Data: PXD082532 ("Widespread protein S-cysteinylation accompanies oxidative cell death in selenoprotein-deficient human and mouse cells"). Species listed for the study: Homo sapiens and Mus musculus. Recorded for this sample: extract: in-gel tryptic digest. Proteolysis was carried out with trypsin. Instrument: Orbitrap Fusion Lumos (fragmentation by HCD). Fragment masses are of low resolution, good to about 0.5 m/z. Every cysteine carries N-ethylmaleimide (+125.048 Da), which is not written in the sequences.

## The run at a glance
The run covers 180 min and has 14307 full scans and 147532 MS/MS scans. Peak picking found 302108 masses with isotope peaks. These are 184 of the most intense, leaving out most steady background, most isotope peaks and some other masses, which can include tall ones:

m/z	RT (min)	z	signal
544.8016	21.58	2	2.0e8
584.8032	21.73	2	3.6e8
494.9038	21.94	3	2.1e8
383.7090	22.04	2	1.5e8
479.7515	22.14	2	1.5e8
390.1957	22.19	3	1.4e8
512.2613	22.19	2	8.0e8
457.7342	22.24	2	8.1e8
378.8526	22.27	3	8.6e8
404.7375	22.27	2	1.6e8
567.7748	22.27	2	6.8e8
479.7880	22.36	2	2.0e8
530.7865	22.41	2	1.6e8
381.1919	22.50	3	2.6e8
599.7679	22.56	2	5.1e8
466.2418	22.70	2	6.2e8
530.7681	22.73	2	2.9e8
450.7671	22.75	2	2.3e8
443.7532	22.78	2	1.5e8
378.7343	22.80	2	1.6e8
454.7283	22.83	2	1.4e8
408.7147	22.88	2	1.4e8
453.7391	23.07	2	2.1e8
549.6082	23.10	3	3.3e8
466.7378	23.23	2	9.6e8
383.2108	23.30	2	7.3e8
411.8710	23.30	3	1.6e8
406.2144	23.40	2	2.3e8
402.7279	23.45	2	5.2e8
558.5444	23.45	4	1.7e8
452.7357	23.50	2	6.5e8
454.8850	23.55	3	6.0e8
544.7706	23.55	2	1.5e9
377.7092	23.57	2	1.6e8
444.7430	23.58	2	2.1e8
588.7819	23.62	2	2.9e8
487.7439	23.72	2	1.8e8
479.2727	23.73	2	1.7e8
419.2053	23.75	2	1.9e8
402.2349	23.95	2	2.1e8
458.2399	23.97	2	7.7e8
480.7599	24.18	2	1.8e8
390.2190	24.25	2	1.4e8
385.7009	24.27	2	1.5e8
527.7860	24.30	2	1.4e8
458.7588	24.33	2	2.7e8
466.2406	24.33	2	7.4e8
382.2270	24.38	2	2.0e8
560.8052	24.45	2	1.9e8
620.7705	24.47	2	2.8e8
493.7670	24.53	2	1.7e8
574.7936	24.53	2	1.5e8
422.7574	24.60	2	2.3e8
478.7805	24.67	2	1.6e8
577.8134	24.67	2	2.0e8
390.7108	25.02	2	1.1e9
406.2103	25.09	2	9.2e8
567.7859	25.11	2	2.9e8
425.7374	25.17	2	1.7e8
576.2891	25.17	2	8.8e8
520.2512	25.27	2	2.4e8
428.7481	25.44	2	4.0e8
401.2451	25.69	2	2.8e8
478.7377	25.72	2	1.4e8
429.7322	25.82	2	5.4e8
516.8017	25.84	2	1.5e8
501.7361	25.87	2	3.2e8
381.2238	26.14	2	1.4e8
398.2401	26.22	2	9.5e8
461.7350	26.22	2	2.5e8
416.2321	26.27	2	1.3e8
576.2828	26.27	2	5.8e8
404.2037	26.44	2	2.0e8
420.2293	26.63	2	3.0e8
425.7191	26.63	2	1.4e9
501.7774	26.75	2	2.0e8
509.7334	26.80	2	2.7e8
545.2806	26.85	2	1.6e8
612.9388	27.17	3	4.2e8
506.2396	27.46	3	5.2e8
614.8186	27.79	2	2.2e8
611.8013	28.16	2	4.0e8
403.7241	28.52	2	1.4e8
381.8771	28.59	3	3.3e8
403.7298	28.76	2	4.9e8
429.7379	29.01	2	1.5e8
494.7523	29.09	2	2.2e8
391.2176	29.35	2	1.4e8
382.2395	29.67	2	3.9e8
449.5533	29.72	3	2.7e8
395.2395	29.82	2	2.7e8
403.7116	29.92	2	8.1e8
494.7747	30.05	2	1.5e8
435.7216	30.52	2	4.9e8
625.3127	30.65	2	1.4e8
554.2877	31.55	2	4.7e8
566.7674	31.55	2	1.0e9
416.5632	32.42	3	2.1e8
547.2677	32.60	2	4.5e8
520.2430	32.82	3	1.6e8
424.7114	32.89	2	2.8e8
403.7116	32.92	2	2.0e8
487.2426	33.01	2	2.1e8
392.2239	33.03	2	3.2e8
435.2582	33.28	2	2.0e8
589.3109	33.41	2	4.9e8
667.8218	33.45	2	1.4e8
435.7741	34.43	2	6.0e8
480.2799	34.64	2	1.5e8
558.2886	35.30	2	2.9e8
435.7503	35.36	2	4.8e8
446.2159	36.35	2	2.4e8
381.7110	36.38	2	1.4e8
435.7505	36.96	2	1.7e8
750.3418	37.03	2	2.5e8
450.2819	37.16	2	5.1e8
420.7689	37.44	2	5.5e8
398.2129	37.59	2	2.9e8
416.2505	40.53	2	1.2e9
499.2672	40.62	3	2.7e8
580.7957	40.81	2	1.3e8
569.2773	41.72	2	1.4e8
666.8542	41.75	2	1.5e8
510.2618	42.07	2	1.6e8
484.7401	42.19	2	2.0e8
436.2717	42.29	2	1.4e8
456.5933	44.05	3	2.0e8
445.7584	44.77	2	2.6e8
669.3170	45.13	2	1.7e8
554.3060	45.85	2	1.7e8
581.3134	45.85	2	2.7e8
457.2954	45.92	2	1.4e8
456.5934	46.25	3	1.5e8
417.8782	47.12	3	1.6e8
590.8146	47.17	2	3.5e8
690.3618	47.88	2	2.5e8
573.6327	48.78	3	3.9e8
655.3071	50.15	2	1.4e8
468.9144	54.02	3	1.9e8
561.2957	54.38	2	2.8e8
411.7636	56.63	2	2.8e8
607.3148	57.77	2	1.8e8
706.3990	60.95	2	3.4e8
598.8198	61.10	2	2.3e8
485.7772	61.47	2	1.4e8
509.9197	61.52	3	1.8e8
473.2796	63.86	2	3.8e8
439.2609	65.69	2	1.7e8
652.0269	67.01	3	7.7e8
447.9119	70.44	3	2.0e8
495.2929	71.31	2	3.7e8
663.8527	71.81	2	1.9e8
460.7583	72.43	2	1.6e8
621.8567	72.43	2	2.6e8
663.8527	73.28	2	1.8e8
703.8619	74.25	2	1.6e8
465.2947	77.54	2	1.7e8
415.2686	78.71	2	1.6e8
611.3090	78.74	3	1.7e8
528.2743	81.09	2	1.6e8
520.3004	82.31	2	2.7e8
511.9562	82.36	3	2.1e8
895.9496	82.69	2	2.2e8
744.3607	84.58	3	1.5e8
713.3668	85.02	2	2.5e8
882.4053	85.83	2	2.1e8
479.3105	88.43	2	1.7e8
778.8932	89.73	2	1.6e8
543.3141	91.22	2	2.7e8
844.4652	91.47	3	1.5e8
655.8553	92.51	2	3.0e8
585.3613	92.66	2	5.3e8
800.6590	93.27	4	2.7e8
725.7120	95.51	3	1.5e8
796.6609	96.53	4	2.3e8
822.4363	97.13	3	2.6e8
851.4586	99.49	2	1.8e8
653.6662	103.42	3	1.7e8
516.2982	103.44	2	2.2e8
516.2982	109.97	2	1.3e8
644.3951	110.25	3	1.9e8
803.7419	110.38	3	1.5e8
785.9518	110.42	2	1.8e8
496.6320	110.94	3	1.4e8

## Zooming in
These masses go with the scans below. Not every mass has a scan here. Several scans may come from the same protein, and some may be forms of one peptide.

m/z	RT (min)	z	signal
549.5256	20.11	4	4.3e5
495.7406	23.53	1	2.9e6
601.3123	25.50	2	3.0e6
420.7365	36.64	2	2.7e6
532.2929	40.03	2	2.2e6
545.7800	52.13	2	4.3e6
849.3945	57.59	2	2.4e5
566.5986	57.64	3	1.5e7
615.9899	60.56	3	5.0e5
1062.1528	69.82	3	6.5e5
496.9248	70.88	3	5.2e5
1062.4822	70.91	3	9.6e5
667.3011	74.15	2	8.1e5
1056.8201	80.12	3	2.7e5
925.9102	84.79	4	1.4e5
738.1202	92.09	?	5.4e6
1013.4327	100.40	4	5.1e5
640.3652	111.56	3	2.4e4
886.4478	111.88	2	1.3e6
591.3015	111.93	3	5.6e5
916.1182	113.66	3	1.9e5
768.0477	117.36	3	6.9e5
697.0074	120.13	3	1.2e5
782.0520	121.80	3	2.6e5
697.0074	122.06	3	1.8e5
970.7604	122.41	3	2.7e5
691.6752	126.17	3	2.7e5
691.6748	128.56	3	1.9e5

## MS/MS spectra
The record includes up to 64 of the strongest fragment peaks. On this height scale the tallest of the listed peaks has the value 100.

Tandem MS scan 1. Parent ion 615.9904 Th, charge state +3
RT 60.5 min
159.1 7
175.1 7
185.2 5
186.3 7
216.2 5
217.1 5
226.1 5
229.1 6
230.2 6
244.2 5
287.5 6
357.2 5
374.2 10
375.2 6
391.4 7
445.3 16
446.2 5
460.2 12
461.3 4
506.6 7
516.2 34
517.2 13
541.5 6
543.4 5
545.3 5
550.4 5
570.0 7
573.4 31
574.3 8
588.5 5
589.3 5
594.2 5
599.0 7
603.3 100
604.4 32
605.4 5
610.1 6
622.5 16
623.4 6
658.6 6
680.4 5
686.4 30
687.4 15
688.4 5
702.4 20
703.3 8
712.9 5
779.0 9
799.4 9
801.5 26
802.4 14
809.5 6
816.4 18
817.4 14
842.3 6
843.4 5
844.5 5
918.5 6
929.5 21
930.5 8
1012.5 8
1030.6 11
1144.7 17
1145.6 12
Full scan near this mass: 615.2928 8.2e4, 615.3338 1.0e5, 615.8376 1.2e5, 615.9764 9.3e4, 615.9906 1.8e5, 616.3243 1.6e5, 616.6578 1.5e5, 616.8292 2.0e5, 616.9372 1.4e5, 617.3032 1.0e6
Annotation:
y1	175.1
y3	374.2
y4	445.3
y5	516.2
y6	603.3
y7	702.4
y8	816.4
b3	460.2
b4	573.4
b5	686.4
b6	801.5
b7	929.5
b8	1030.6
b9	1144.7
b10^2	622.5
y3-17	357.2
y8-17	799.4
b8-18	1012.5
y4 iso1	446.2
b3 iso1	461.3
y5 iso1	517.2
b4 iso1	574.3
y6 iso1	604.4
b5 iso1	687.4
y7 iso1	703.3
b6 iso1	802.4
b7 iso1	930.5
b9 iso1	1145.6
Candidate sequences: {"(ac)-RNFILDQTNVSAAAQR": "medium"}

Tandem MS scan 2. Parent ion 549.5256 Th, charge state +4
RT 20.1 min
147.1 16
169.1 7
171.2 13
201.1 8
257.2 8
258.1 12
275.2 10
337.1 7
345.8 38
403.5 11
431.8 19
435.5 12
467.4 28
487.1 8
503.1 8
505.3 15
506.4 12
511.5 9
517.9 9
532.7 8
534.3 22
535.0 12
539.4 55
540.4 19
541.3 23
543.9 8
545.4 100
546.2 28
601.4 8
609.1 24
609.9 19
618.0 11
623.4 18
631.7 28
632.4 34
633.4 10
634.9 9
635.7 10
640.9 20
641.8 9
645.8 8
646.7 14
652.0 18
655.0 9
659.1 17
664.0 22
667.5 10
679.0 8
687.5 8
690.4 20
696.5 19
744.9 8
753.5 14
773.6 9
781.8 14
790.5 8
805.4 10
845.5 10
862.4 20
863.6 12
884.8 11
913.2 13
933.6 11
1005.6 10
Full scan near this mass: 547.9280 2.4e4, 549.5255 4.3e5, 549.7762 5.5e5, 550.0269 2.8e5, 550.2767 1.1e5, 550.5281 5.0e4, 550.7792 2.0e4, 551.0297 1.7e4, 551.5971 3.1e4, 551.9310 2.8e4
Annotation:
y1	147.1
y2	275.2
y4	505.3
y6	690.4
y6^2	345.8
y7	805.4
y8	862.4
y8^2	431.8
y9	933.6
y14^2	664.0
y21^2	913.2
b1	171.2
b10^2	435.5
b15^2	631.7
b16^2	667.5
b18^2	753.5
b19^2	781.8
y2-18	257.2
y9^2 or b5-18	467.4
parent-18^4	545.4
y8 iso1	863.6
Candidate sequences: {"(ac)-KAEGGGGGGRPGAPAAGDGKTEQK": "fairly high"}

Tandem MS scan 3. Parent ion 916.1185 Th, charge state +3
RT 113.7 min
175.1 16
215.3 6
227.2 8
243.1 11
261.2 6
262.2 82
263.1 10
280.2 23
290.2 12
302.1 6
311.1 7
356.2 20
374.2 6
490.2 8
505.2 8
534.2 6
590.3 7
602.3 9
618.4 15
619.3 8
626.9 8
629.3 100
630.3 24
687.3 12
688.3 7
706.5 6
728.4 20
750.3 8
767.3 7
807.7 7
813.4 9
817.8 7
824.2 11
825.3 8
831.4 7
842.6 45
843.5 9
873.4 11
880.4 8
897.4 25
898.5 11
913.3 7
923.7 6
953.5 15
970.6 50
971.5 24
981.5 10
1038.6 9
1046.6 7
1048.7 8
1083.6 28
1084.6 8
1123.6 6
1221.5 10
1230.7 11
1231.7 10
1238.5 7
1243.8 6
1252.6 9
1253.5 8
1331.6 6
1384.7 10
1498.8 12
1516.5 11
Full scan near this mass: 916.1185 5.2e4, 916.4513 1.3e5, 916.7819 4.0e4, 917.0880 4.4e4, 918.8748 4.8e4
Annotation:
y1	175.1
y2	290.2
y5	629.3
y6	728.4
y7	842.6
y8	970.6
y9	1083.6
y10	1230.7
y11	1331.6
b2	280.2
b5	687.3
b7	897.4
b9	1123.6
b10	1252.6
b10^2	626.9
b2-18	262.2
b6-17	767.3
y5 iso1	630.3
y7 iso1	843.5
b7 iso1	898.5
y8 iso1	971.5
y9 iso1	1084.6
y10 iso1	1231.7
b10 iso1	1253.5
Candidate sequences: {"EKPYFPIPEEYTFIQNVPLEDR + a sodium ion in place of a proton (+21.982 Da) (site open)": "fairly high"}

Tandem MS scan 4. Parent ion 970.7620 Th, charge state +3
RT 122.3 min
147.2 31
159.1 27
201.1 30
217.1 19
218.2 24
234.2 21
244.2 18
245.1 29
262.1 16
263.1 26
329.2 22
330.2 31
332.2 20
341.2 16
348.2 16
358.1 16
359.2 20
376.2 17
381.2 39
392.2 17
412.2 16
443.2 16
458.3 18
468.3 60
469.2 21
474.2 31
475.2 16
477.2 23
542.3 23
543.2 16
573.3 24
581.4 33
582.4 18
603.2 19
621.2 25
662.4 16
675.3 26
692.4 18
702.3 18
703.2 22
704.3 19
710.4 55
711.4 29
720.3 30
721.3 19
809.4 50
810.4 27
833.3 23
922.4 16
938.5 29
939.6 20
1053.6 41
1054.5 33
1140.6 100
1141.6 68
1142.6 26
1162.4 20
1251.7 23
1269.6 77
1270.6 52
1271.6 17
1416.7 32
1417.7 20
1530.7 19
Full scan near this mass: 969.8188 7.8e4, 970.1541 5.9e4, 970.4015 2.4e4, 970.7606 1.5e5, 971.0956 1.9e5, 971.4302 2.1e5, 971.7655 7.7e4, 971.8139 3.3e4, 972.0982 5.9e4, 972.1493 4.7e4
Annotation:
y1	147.2
y2	218.2
y3	381.2
y4	468.3
y5	581.4
y6	710.4
y7	809.4
y8	938.5
y9	1053.6
y10	1140.6
y11	1269.6
y12	1416.7
y13	1530.7
b2	263.1
b3	392.2
b5	621.2
b6	720.3
b7	833.3
b9	1162.4
b2-18	245.1
b5-18	603.2
b6-18	702.3
b6-17	703.2
y6-18 or a6	692.4
y4 iso1	469.2
y6 iso1	711.4
y7 iso1	810.4
y8 iso1	939.6
y9 iso1	1054.5
y10 iso1	1141.6
y11 iso1	1270.6
y12 iso1	1417.7
Candidate sequences: {"FDENDVITCFANFESDEVELSYAK": "high"}

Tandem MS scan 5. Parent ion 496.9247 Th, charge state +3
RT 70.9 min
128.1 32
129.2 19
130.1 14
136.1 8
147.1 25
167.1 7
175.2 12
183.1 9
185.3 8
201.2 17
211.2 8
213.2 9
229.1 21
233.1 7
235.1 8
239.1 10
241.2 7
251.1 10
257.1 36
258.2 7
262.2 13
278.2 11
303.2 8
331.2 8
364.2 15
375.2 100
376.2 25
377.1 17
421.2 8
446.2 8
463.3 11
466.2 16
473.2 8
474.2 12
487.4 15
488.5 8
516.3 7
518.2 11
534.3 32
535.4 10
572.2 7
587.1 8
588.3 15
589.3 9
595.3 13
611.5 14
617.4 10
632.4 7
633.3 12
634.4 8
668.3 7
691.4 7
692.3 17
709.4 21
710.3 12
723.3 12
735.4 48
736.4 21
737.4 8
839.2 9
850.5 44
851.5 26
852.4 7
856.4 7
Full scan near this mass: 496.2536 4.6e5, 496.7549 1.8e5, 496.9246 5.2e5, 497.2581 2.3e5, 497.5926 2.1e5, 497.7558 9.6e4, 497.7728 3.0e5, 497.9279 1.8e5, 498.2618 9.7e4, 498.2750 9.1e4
Annotation:
y1	175.2
y2	303.2
y3	466.2
y4	595.3
y5	709.4
y6	856.4
b2	251.1
b3	364.2
b4	463.3
b5	534.3
b6	633.3
y5-17	692.3
b2-18	233.1
b5-18	516.3
immonium Y	136.1
b5 iso1	535.4
y5 iso1	710.3
Candidate sequences: {"(ac)-AHLVAVFNEYQR": "fairly high"}

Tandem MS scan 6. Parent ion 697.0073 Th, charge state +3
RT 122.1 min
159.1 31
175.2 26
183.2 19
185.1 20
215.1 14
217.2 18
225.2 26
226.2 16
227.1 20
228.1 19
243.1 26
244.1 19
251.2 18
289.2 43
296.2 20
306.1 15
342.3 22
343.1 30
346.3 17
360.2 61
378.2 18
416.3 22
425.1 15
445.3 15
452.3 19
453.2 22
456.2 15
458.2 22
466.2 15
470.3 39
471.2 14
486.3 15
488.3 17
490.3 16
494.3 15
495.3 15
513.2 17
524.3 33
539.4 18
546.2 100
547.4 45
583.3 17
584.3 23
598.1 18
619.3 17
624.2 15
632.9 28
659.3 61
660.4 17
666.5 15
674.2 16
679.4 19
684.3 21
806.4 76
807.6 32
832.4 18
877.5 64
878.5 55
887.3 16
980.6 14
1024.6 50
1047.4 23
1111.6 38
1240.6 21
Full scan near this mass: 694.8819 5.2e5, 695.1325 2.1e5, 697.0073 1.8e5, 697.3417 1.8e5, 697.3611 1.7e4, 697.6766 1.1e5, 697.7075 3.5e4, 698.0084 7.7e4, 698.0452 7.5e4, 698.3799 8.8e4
Annotation:
y1	175.2
y3	289.2
y4	360.2
y5	546.2
y6	659.3
y7	806.4
y8	877.5
y9	1024.6
y10	1111.6
y11	1240.6
b2	243.1
b5	488.3
b2-18	225.2
b3-18	296.2
b5-18	470.3
b6-18	583.3
b7-18	684.3
b10-18^2	524.3
a2 or y2-17	215.1
immonium W	159.1
b5-18 iso1	471.2
y5 iso1	547.4
y6 iso1	660.4
y7 iso1	807.6
Candidate sequences: {"(ac)-LSASSLTM(ox)ESFAFLWAGGR": "medium"}

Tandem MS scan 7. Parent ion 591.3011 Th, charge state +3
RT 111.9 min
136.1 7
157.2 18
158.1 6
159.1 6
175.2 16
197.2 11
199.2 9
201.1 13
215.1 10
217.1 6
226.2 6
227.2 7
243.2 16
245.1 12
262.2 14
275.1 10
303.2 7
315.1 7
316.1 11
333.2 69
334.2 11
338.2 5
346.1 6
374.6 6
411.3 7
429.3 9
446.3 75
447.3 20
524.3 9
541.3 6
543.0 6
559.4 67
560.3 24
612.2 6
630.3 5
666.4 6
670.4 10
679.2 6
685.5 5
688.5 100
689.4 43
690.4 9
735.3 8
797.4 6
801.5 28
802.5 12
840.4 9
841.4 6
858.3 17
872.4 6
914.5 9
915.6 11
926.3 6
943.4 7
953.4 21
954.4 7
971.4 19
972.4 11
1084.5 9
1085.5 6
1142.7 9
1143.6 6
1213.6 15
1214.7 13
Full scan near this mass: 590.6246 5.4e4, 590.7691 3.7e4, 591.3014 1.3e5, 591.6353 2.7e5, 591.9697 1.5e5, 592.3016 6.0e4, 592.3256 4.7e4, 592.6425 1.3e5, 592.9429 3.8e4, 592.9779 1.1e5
Annotation:
y1	175.2
y2	262.2
y3	333.2
y4	446.3
y5	559.4
y6	688.5
y7	801.5
y8	914.5
y9	1142.7
b7	630.3
b8	858.3
b9	971.4
b10	1084.5
b10^2	543.0
y2-17	245.1
y3-17	316.1
y4-17	429.3
y6-18	670.4
b7-18	612.2
b8-18	840.4
b9-18	953.4
b2 or y1-18	157.2
b11 or y10	1213.6
y4 iso1	447.3
y5 iso1	560.3
y6 iso1	689.4
y7 iso1	802.5
b8-18 iso1	841.4
b9-18 iso1	954.4
b9 iso1	972.4
b10 iso1	1085.5
y9 iso1	1143.6
Candidate sequences: {"GVGTDEACLIEILASR": "high"}

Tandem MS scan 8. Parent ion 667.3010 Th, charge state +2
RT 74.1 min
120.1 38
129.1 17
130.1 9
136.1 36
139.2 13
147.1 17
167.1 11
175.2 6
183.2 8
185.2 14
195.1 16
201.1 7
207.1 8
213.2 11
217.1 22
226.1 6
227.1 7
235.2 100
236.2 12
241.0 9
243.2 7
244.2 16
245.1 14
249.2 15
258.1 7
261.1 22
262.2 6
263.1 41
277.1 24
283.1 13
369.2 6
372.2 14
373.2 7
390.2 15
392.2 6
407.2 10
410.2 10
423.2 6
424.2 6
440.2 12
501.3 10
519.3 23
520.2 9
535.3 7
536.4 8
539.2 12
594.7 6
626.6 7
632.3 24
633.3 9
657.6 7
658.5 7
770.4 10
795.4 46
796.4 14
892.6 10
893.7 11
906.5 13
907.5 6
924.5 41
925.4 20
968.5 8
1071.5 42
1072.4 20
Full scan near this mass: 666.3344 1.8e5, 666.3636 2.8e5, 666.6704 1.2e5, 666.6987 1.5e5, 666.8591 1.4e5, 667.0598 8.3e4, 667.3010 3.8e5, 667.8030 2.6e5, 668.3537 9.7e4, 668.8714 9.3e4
Annotation:
y1	147.1
y2	261.1
y3	390.2
y4	519.3
y5	632.3
y6	795.4
y7	924.5
y8	1071.5
y8^2	536.4
b2	263.1
b3	410.2
b4	539.2
y1-18	129.1
y2-18	243.2
y2-17	244.2
y3-18	372.2
y4-18	501.3
y7-18	906.5
b3-18	392.2
a2	235.2
immonium F	120.1
immonium Y	136.1
y4 iso1	520.2
y5 iso1	633.3
y6 iso1	796.4
y7 iso1	925.4
y8 iso1	1072.4
Candidate sequences: {"(ac)-GYFEYIEENK": "medium"}

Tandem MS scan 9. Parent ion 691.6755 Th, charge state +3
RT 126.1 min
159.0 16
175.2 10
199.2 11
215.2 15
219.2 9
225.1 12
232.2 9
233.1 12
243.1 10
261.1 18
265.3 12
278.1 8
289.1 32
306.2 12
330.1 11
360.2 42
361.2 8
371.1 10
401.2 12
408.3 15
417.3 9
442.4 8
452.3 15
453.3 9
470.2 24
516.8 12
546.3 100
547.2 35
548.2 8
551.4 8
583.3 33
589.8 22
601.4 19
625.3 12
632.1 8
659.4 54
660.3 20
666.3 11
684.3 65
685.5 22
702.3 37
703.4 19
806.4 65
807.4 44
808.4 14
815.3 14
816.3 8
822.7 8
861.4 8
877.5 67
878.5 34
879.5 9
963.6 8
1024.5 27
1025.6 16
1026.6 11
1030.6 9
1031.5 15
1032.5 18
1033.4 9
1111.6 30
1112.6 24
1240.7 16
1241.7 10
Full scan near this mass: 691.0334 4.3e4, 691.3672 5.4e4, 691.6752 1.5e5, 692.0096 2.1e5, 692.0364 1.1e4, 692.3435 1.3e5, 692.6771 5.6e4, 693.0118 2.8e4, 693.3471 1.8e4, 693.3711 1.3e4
Annotation:
y1	175.2
y2	232.2
y3	289.1
y4	360.2
y5	546.3
y6	659.4
y7	806.4
y8	877.5
y9	1024.5
y10	1111.6
y11	1240.7
b2	243.1
b4	401.2
b6	601.4
b7	702.3
b2-18	225.1
b5-18	470.2
b6-18	583.3
b7-18	684.3
b8-18	815.3
b11-18^2	589.8
b12-18^2	625.3
a2 or y2-17	215.2
immonium W	159.0
y4 iso1	361.2
y5 iso1	547.2
y6 iso1	660.3
b7-18 iso1	685.5
b7 iso1	703.4
b8-18 iso1	816.3
y8 iso1	878.5
y9 iso1	1025.6
y10 iso1	1112.6
y11 iso1	1241.7
Candidate sequences: {"(ac)-LSASSLTMESFAFLWAGGR": "medium"}

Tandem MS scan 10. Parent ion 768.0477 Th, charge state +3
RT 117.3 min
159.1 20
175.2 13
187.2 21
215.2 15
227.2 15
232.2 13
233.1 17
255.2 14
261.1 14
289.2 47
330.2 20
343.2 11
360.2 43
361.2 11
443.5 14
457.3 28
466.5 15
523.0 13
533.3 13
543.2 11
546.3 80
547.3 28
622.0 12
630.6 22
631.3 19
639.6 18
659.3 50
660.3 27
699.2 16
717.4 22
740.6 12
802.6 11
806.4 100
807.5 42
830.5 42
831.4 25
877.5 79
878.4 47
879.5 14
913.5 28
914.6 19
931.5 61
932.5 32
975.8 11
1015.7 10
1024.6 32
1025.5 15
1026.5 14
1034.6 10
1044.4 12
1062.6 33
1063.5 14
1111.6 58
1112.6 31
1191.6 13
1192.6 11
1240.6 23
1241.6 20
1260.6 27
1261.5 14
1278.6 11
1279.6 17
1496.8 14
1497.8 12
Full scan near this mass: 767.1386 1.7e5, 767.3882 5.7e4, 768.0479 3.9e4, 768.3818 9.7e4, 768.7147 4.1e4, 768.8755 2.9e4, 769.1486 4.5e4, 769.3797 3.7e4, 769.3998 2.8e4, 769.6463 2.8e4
Annotation:
y1	175.2
y2	232.2
y3	289.2
y4	360.2
y5	546.3
y6	659.3
y6^2	330.2
y7	806.4
y8	877.5
y9	1024.6
y10	1111.6
y11	1240.6
b5	543.2
b7	717.4
b8	830.5
b9	931.5
b9^2	466.5
b10	1062.6
b11	1191.6
b12	1278.6
b14	1496.8
y2-17	215.2
y4-17	343.2
b2-17	255.2
b9-18	913.5
b12-18	1260.6
immonium W	159.1
y4 iso1	361.2
y5 iso1	547.3
y6 iso1	660.3
y7 iso1	807.5
b8 iso1	831.4
y8 iso1	878.4
b9-18 iso1	914.6
b9 iso1	932.5
y9 iso1	1025.5
b10 iso1	1063.5
y10 iso1	1112.6
b11 iso1	1192.6
y11 iso1	1241.6
b12-18 iso1	1261.5
b14 iso1	1497.8
Candidate sequences: {"DRLSASSLTMESFAFLWAGGR": "high"}

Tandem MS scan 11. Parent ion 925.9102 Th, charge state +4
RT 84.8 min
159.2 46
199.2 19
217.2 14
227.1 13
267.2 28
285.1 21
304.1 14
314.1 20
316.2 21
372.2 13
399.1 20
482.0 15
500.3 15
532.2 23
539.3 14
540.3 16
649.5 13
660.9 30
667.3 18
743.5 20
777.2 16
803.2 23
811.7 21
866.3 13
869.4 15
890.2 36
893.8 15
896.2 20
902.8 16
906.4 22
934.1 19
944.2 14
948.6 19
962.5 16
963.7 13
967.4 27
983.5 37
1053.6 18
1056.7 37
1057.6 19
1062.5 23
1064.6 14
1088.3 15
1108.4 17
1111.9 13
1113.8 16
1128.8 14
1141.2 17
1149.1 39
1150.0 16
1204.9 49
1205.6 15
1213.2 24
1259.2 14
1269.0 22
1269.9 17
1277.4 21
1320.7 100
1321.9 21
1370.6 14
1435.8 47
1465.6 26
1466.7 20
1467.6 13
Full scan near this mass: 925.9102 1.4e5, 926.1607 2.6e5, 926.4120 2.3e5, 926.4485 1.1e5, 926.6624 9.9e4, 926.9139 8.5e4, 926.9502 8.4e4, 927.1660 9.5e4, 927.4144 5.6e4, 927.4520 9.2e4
Annotation:
y5	667.3
y7	967.4
y11	1465.6
y14^2	890.2
y16^2	1056.7
y18^2	1149.1
y19^2	1213.2
y20^2	1277.4
y21^2	1370.6
b2	285.1
b3	372.2
b4	500.3
b23^2	1435.8
b2-18	267.2
b5-18	539.3
b5-17	540.3
immonium W	159.2
y11 iso1	1466.7
Candidate sequences: {"(ac)-NQSQGYNQWQQGQFWGQKPWSQHYHQGYY": "fairly high"}

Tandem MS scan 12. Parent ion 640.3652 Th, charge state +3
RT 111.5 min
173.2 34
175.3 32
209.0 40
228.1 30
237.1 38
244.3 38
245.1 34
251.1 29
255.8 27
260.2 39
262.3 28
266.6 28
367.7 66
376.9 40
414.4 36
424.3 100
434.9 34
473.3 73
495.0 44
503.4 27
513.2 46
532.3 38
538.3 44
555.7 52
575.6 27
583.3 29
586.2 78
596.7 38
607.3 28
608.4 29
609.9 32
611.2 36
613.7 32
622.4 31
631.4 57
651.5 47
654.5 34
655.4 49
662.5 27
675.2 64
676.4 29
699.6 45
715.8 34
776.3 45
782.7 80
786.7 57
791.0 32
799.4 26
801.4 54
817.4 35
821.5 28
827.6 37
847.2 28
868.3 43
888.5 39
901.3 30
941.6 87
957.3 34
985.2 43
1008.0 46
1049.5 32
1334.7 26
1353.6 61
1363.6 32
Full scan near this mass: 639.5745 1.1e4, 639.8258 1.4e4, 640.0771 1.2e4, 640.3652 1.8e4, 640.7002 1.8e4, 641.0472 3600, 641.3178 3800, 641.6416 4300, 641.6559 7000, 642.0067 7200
Annotation:
y1	175.3
y4	473.3
y5	586.2
y6	699.6
y7	827.6
y8	941.6
b4	538.3
b5	651.5
b6^2	376.9
b10^2	611.2
Candidate sequences: {"(ac)-RDSHLTLLNQLLQGLR": "medium"}

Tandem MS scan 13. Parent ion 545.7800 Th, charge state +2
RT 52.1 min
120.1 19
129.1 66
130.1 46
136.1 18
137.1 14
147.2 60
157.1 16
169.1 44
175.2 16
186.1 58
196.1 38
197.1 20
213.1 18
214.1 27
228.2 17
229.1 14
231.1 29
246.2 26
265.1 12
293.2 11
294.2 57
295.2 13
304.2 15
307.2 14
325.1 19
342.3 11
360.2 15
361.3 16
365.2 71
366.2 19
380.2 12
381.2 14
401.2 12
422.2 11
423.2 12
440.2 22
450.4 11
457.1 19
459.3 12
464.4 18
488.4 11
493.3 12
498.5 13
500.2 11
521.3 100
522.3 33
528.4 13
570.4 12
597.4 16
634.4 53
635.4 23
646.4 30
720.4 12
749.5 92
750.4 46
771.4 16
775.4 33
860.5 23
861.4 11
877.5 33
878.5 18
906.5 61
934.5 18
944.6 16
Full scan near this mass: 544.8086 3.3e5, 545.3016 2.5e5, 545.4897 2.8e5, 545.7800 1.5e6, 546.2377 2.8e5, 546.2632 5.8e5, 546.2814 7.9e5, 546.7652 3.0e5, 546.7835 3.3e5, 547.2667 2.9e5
Annotation:
y1	147.2
y2	294.2
y3	365.2
y4	464.4
y5	521.3
y6	634.4
y7	749.5
y8	877.5
y9	934.5
b1	157.1
b2	214.1
b3	342.3
b4	457.1
b5	570.4
b9	944.6
y8-17	860.5
b2-18	196.1
b3-17	325.1
b4-17	440.2
a2	186.1
a1 or y1-18	129.1
immonium F	120.1
y3 iso1	366.2
y5 iso1	522.3
y6 iso1	635.4
y7 iso1	750.4
y8-17 iso1	861.4
y8 iso1	878.5
Candidate sequences: {"(ac)-NGQDLGVAFK": "medium"}

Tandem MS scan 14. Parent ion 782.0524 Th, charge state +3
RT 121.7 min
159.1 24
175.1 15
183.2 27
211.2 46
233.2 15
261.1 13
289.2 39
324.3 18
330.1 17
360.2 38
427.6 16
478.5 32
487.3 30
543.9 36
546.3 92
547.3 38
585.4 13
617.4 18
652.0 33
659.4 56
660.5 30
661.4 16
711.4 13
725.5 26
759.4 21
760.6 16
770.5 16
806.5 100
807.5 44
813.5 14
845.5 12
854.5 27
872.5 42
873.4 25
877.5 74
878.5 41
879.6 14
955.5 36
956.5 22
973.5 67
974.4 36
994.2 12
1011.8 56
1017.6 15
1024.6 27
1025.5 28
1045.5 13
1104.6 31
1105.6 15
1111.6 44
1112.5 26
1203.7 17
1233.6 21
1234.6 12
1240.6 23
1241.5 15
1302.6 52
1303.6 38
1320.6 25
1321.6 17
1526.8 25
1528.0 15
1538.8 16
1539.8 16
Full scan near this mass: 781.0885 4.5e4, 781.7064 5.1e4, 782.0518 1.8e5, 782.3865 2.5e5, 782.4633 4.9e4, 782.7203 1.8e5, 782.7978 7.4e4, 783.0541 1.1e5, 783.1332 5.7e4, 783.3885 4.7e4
Annotation: none
Candidate sequences: no peptide assigned

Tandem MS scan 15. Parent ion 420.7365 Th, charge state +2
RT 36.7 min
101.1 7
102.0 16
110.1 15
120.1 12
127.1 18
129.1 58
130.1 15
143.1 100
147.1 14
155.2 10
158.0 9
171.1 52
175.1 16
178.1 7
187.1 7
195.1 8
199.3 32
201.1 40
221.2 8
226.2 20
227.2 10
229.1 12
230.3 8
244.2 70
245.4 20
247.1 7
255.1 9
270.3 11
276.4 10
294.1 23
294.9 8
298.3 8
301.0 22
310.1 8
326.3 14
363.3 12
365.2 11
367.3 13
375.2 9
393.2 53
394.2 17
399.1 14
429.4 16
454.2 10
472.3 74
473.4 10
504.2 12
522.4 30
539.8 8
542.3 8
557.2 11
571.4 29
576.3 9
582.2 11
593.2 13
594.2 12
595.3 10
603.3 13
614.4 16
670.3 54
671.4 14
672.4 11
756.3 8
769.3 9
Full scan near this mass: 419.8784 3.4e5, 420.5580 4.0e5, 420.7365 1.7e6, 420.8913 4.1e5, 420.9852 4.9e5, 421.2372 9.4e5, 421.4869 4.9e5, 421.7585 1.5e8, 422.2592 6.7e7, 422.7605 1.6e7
Annotation:
y1	147.1
y2	244.2
y3	472.3
y4	571.4
y5	670.3
y6	769.3
b2	171.1
b3	270.3
y1-18	129.1
y2-18	226.2
y3-18	454.2
a2	143.1
y3 iso1	473.4
y5 iso1	671.4
Candidate sequences: {"AVVVCPK": "high"}

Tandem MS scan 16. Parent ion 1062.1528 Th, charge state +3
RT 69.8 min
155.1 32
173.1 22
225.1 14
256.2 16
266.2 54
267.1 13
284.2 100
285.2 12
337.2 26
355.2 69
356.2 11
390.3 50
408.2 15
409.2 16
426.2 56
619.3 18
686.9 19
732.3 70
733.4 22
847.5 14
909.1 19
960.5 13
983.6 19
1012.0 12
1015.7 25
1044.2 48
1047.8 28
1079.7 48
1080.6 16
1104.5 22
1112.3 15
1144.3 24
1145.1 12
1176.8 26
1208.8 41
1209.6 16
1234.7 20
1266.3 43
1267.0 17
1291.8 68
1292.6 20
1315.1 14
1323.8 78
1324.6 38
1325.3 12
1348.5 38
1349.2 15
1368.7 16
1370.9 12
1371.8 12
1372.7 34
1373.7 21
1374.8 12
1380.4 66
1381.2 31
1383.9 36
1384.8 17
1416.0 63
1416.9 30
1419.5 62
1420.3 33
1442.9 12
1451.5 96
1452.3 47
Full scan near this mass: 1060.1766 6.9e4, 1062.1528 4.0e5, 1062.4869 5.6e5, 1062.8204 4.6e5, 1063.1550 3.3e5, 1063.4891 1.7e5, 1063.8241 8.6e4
Annotation: none
Candidate sequences: unidentified

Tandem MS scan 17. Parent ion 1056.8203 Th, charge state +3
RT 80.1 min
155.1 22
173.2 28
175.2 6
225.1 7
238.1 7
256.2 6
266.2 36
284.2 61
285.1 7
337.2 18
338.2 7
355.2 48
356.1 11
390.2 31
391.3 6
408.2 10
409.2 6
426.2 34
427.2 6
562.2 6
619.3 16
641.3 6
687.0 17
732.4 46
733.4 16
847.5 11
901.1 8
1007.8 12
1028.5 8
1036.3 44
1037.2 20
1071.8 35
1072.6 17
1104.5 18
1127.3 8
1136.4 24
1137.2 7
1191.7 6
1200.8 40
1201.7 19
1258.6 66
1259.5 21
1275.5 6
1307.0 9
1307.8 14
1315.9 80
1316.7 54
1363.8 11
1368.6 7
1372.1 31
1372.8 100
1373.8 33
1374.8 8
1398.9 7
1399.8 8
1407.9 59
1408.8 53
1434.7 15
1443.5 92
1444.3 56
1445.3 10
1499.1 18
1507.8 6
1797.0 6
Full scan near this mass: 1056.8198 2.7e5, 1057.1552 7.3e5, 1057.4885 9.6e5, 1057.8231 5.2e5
Annotation:
y1	175.2
y4	390.2
y6	562.2
y7	619.3
y8	732.4
y9	847.5
y12	1104.5
y15	1372.8
y15^2	687.0
y19^2	901.1
y21^2	1007.8
y22^2	1036.3
y23^2	1071.8
y24^2	1136.4
y25^2	1200.8
y27^2	1315.9
y28^2	1372.1
y29^2	1407.9
y30^2	1443.5
b2	284.2
b3	355.2
b4	426.2
b13	1368.6
b17	1797.0
y24-18^2	1127.3
y25-18^2	1191.7
y29-18^2	1398.9
b2-18	266.2
b3-18	337.2
b4-18	408.2
a2	256.2
y27-17^2 or y27-18^2	1307.0
b3 iso1	356.1
y4 iso1	391.3
b4 iso1	427.2
y15 iso1	1373.8
Candidate sequences: {"(ac)-LQAALDDEEAGGRPAMEPGNGSLDLGGDSAGR": "low"}

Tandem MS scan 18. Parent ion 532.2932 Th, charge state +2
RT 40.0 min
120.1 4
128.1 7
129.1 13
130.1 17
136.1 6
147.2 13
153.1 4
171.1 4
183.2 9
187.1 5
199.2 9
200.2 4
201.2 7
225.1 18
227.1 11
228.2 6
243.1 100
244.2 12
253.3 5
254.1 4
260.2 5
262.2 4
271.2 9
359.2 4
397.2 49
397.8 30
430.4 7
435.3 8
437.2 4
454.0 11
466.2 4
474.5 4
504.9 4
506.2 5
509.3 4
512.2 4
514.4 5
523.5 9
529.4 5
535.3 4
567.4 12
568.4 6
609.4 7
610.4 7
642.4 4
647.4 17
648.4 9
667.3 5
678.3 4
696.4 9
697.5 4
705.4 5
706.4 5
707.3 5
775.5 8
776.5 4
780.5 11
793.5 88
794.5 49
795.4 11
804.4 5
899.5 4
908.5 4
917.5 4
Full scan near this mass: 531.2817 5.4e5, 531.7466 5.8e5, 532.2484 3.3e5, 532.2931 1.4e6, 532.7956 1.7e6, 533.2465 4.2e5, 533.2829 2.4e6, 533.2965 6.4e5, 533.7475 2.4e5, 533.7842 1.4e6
Annotation:
y1	147.2
y2	260.2
y3	359.2
y4	430.4
y5	567.4
y6	696.4
y7	793.5
y7^2	397.2
y8^2	454.0
b2	271.2
b6	705.4
b7	804.4
b8	917.5
y1-18	129.1
y7-18	775.5
b8-18	899.5
a2	243.1
a1 or y1-17	130.1
parent-18^2	523.5
y5 iso1	568.4
y6 iso1	697.5
y7 iso1	794.5
Candidate sequences: {"(ac)-DLPEHAVLK": "medium"}

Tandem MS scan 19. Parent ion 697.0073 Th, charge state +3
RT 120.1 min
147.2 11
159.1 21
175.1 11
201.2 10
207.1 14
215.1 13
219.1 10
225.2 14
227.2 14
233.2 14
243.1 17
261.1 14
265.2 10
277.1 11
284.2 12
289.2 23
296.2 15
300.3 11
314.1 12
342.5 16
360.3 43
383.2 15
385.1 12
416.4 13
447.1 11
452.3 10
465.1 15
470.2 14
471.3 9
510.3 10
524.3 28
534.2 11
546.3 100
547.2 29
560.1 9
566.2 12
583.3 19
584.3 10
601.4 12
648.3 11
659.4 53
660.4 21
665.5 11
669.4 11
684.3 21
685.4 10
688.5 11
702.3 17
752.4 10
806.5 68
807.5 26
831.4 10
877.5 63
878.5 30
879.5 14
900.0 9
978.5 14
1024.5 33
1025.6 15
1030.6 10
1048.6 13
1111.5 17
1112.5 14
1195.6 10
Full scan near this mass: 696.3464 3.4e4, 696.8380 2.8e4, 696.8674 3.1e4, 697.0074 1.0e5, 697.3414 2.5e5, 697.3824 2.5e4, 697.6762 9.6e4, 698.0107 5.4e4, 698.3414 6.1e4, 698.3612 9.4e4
Compared with scan 10, the neutral mass is about 213.12 Da lighter. Recurring here: that scan's y3, y4, y5, y6, y7, y8, y9 and y10. Moved by the same mass: scan 10's b11 to 978.5 (b9 here).
Annotation:
y1	175.1
y3	289.2
y4	360.3
y5	546.3
y6	659.4
y7	806.5
y8	877.5
y9	1024.5
y10	1111.5
b2	243.1
b3	314.1
b6	601.4
b7	702.3
b9	978.5
b3-18	296.2
b5-18	470.2
b6-18	583.3
b7-18	684.3
b8-18	831.4
b10-18^2	524.3
a2 or y2-17	215.1
immonium W	159.1
y5 iso1	547.2
y6 iso1	660.4
b7-18 iso1	685.4
y7 iso1	807.5
y8 iso1	878.5
y9 iso1	1025.6
y10 iso1	1112.5
Candidate sequences: {"(ac)-LSASSLTM(ox)ESFAFLWAGGR": "medium"}

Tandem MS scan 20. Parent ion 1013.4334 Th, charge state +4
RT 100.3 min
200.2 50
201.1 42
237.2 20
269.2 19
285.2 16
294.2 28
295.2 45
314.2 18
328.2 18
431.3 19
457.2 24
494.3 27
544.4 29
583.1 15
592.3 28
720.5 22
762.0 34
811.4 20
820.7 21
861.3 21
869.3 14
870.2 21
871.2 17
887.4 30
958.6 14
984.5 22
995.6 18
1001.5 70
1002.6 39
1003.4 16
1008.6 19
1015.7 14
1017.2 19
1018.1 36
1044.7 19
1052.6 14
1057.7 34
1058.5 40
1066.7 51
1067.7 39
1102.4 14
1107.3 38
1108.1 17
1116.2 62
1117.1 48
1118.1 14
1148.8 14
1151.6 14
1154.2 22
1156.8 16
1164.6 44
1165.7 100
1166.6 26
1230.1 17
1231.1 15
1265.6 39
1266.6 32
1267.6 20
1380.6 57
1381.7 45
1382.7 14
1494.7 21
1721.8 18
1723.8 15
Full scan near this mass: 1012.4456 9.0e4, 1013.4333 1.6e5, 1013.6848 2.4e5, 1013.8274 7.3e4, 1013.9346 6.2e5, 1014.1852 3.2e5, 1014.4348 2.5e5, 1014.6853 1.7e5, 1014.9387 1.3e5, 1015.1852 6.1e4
Annotation: none
Candidate sequences: unidentified

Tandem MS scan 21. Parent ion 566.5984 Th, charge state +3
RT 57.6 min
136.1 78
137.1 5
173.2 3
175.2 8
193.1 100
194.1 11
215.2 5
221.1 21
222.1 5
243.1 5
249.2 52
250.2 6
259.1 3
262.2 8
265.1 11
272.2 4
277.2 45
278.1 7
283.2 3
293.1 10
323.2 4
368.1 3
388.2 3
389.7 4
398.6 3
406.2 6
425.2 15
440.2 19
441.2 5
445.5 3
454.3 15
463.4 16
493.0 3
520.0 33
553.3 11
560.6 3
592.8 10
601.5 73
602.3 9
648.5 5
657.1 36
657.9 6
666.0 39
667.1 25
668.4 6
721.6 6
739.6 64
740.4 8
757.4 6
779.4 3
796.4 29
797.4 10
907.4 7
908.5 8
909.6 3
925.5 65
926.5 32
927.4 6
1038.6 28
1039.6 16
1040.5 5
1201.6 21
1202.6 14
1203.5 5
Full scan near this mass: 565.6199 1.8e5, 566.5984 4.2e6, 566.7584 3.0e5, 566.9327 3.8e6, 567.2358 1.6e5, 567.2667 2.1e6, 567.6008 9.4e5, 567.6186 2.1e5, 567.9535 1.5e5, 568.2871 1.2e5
Annotation:
y1	175.2
y2	262.2
y3	425.2
y4	553.3
y4^2	277.2
y6	796.4
y6^2	398.6
y7	925.5
y7^2	463.4
y8	1038.6
y8^2	520.0
y9	1201.6
y9^2	601.5
y10^2	666.0
y11^2	739.6
b2	221.1
b3	368.1
b4^2	249.2
y6-18^2	389.7
y7-18	907.4
y7-18^2	454.3
a2	193.1
immonium Y	136.1
y6 iso1	797.4
y7 iso1	926.5
y8 iso1	1039.6
y9 iso1	1202.6
Candidate sequences: {"GYFEYIEENKYSR": "high"}

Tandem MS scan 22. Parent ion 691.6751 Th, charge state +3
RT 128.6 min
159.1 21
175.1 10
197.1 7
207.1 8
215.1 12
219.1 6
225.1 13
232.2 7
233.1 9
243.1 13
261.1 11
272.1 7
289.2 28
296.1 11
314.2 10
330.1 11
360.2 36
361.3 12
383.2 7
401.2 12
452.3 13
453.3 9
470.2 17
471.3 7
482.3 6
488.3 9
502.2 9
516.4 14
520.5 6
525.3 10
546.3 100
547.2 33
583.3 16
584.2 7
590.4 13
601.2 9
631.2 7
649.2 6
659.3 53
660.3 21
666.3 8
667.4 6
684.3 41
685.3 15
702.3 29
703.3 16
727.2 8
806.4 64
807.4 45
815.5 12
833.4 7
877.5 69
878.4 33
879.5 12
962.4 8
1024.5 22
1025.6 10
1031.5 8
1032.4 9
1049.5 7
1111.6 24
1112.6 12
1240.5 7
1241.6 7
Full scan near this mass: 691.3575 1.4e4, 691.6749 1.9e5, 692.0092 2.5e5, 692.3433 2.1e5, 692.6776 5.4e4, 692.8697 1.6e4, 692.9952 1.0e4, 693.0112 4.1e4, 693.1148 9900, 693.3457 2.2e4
Against scan 10, this peptide measures about 229.12 Da lighter. The peaks in common include that scan's y4, y5, y6, y7, y8, y9, y10 and y11. Moved by the same mass: that scan's b5 to 314.2 (b3 here), b7 to 488.3 (b5 here), b8 to 601.2 (b6 here), b9 to 702.3 (b7 here), b10 to 833.4 (b8 here).
Annotation:
y1	175.1
y2	232.2
y3	289.2
y4	360.2
y5	546.3
y6	659.3
y7	806.4
y8	877.5
y9	1024.5
y10	1111.6
y11	1240.5
b2	243.1
b3	314.2
b4	401.2
b5	488.3
b6	601.2
b7	702.3
b8	833.4
b9	962.4
b10	1049.5
b10^2	525.3
y3-17	272.1
b2-18	225.1
b3-18	296.1
b4-18	383.2
b5-18	470.2
b6-18	583.3
b7-18	684.3
b8-18	815.5
b10-18	1031.5
b10-18^2	516.4
a2 or y2-17	215.1
immonium W	159.1
y4 iso1	361.3
y5 iso1	547.2
b6-18 iso1	584.2
y6 iso1	660.3
b7-18 iso1	685.3
b7 iso1	703.3
y8 iso1	878.4
y9 iso1	1025.6
y10 iso1	1112.6
Candidate sequences: {"(ac)-LSASSLTMESFAFLWAGGR": "medium"}

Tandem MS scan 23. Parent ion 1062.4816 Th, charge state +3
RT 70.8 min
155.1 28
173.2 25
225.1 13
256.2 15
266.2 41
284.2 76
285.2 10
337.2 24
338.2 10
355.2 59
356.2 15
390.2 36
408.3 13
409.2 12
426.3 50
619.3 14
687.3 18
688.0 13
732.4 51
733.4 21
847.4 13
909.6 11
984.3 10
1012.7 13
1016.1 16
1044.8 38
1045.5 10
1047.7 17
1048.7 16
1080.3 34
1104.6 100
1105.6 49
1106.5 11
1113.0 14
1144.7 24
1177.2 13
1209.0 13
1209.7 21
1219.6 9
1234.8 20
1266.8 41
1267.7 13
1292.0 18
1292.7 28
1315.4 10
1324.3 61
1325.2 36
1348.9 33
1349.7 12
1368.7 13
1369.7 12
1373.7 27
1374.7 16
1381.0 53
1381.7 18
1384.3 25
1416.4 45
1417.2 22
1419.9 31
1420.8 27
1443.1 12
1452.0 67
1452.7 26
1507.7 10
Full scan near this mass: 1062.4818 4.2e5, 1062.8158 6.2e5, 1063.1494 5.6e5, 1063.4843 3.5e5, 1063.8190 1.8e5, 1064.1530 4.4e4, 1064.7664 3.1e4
Annotation: none
Candidate sequences: none found

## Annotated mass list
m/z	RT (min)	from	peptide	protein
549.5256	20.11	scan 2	(ac)-KAEGGGGGGRPGAPAAGDGKTEQK	HNRNPU
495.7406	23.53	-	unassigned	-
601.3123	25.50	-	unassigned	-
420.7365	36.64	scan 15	AVVVCPK	HNRNPU
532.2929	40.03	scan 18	(ac)-DLPEHAVLK (uncertain)	HNRNPU, if the peptide is right
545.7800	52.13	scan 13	(ac)-NGQDLGVAFK (uncertain)	HNRNPU, if the peptide is right
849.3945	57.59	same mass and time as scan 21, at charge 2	GYFEYIEENKYSR	HNRNPU
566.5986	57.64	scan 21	GYFEYIEENKYSR	HNRNPU
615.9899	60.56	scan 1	(ac)-RNFILDQTNVSAAAQR (uncertain)	HNRNPU, if the peptide is right
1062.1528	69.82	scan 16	unassigned	-
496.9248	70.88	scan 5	(ac)-AHLVAVFNEYQR	ANXA11
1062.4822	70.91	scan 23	unassigned	-
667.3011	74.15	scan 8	(ac)-GYFEYIEENK (uncertain)	HNRNPU, if the peptide is right
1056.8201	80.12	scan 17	(ac)-LQAALDDEEAGGRPAMEPGNGSLDLGGDSAGR (only a guess)	HNRNPU, if the peptide is right
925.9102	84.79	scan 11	(ac)-NQSQGYNQWQQGQFWGQKPWSQHYHQGYY	HNRNPU
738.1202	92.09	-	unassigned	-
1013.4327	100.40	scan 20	unassigned	-
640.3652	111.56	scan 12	(ac)-RDSHLTLLNQLLQGLR (uncertain)	MRPL17, if the peptide is right
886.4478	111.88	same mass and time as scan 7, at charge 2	GVGTDEACLIEILASR	ANXA11
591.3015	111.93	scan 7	GVGTDEACLIEILASR	ANXA11
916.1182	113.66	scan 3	EKPYFPIPEEYTFIQNVPLEDR plus a sodium ion in place of a proton (+21.982 Da), site not determined	HNRNPU
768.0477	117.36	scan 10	DRLSASSLTMESFAFLWAGGR	HNRNPU
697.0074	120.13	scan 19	(ac)-LSASSLTM(ox)ESFAFLWAGGR (uncertain)	HNRNPU, if the peptide is right
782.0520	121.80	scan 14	unassigned	-
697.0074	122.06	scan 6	(ac)-LSASSLTM(ox)ESFAFLWAGGR (uncertain)	HNRNPU, if the peptide is right
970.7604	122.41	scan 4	FDENDVITCFANFESDEVELSYAK	HNRNPU
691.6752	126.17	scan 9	(ac)-LSASSLTMESFAFLWAGGR (uncertain)	HNRNPU, if the peptide is right
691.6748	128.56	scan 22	(ac)-LSASSLTMESFAFLWAGGR (uncertain)	HNRNPU, if the peptide is right

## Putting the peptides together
- Scans 2, 3, 4, 10, 11, 15 and 21: 7 peptides of Heterogeneous nuclear ribonucleoprotein U (HNRNPU, Q00839, Homo sapiens). These scans cover residues 215-238, 256-268, 304-324, 400-423, 463-484, 603-609 and 797-825 of its 825 residues. Scans 1, 6, 8, 9, 13, 17, 18, 19 and 22 may belong here too.
- Scans 5 and 7: 2 peptides of Annexin A11 (ANXA11, P50995, Homo sapiens). These scans cover residues 287-302 and 389-400 of its 505 residues.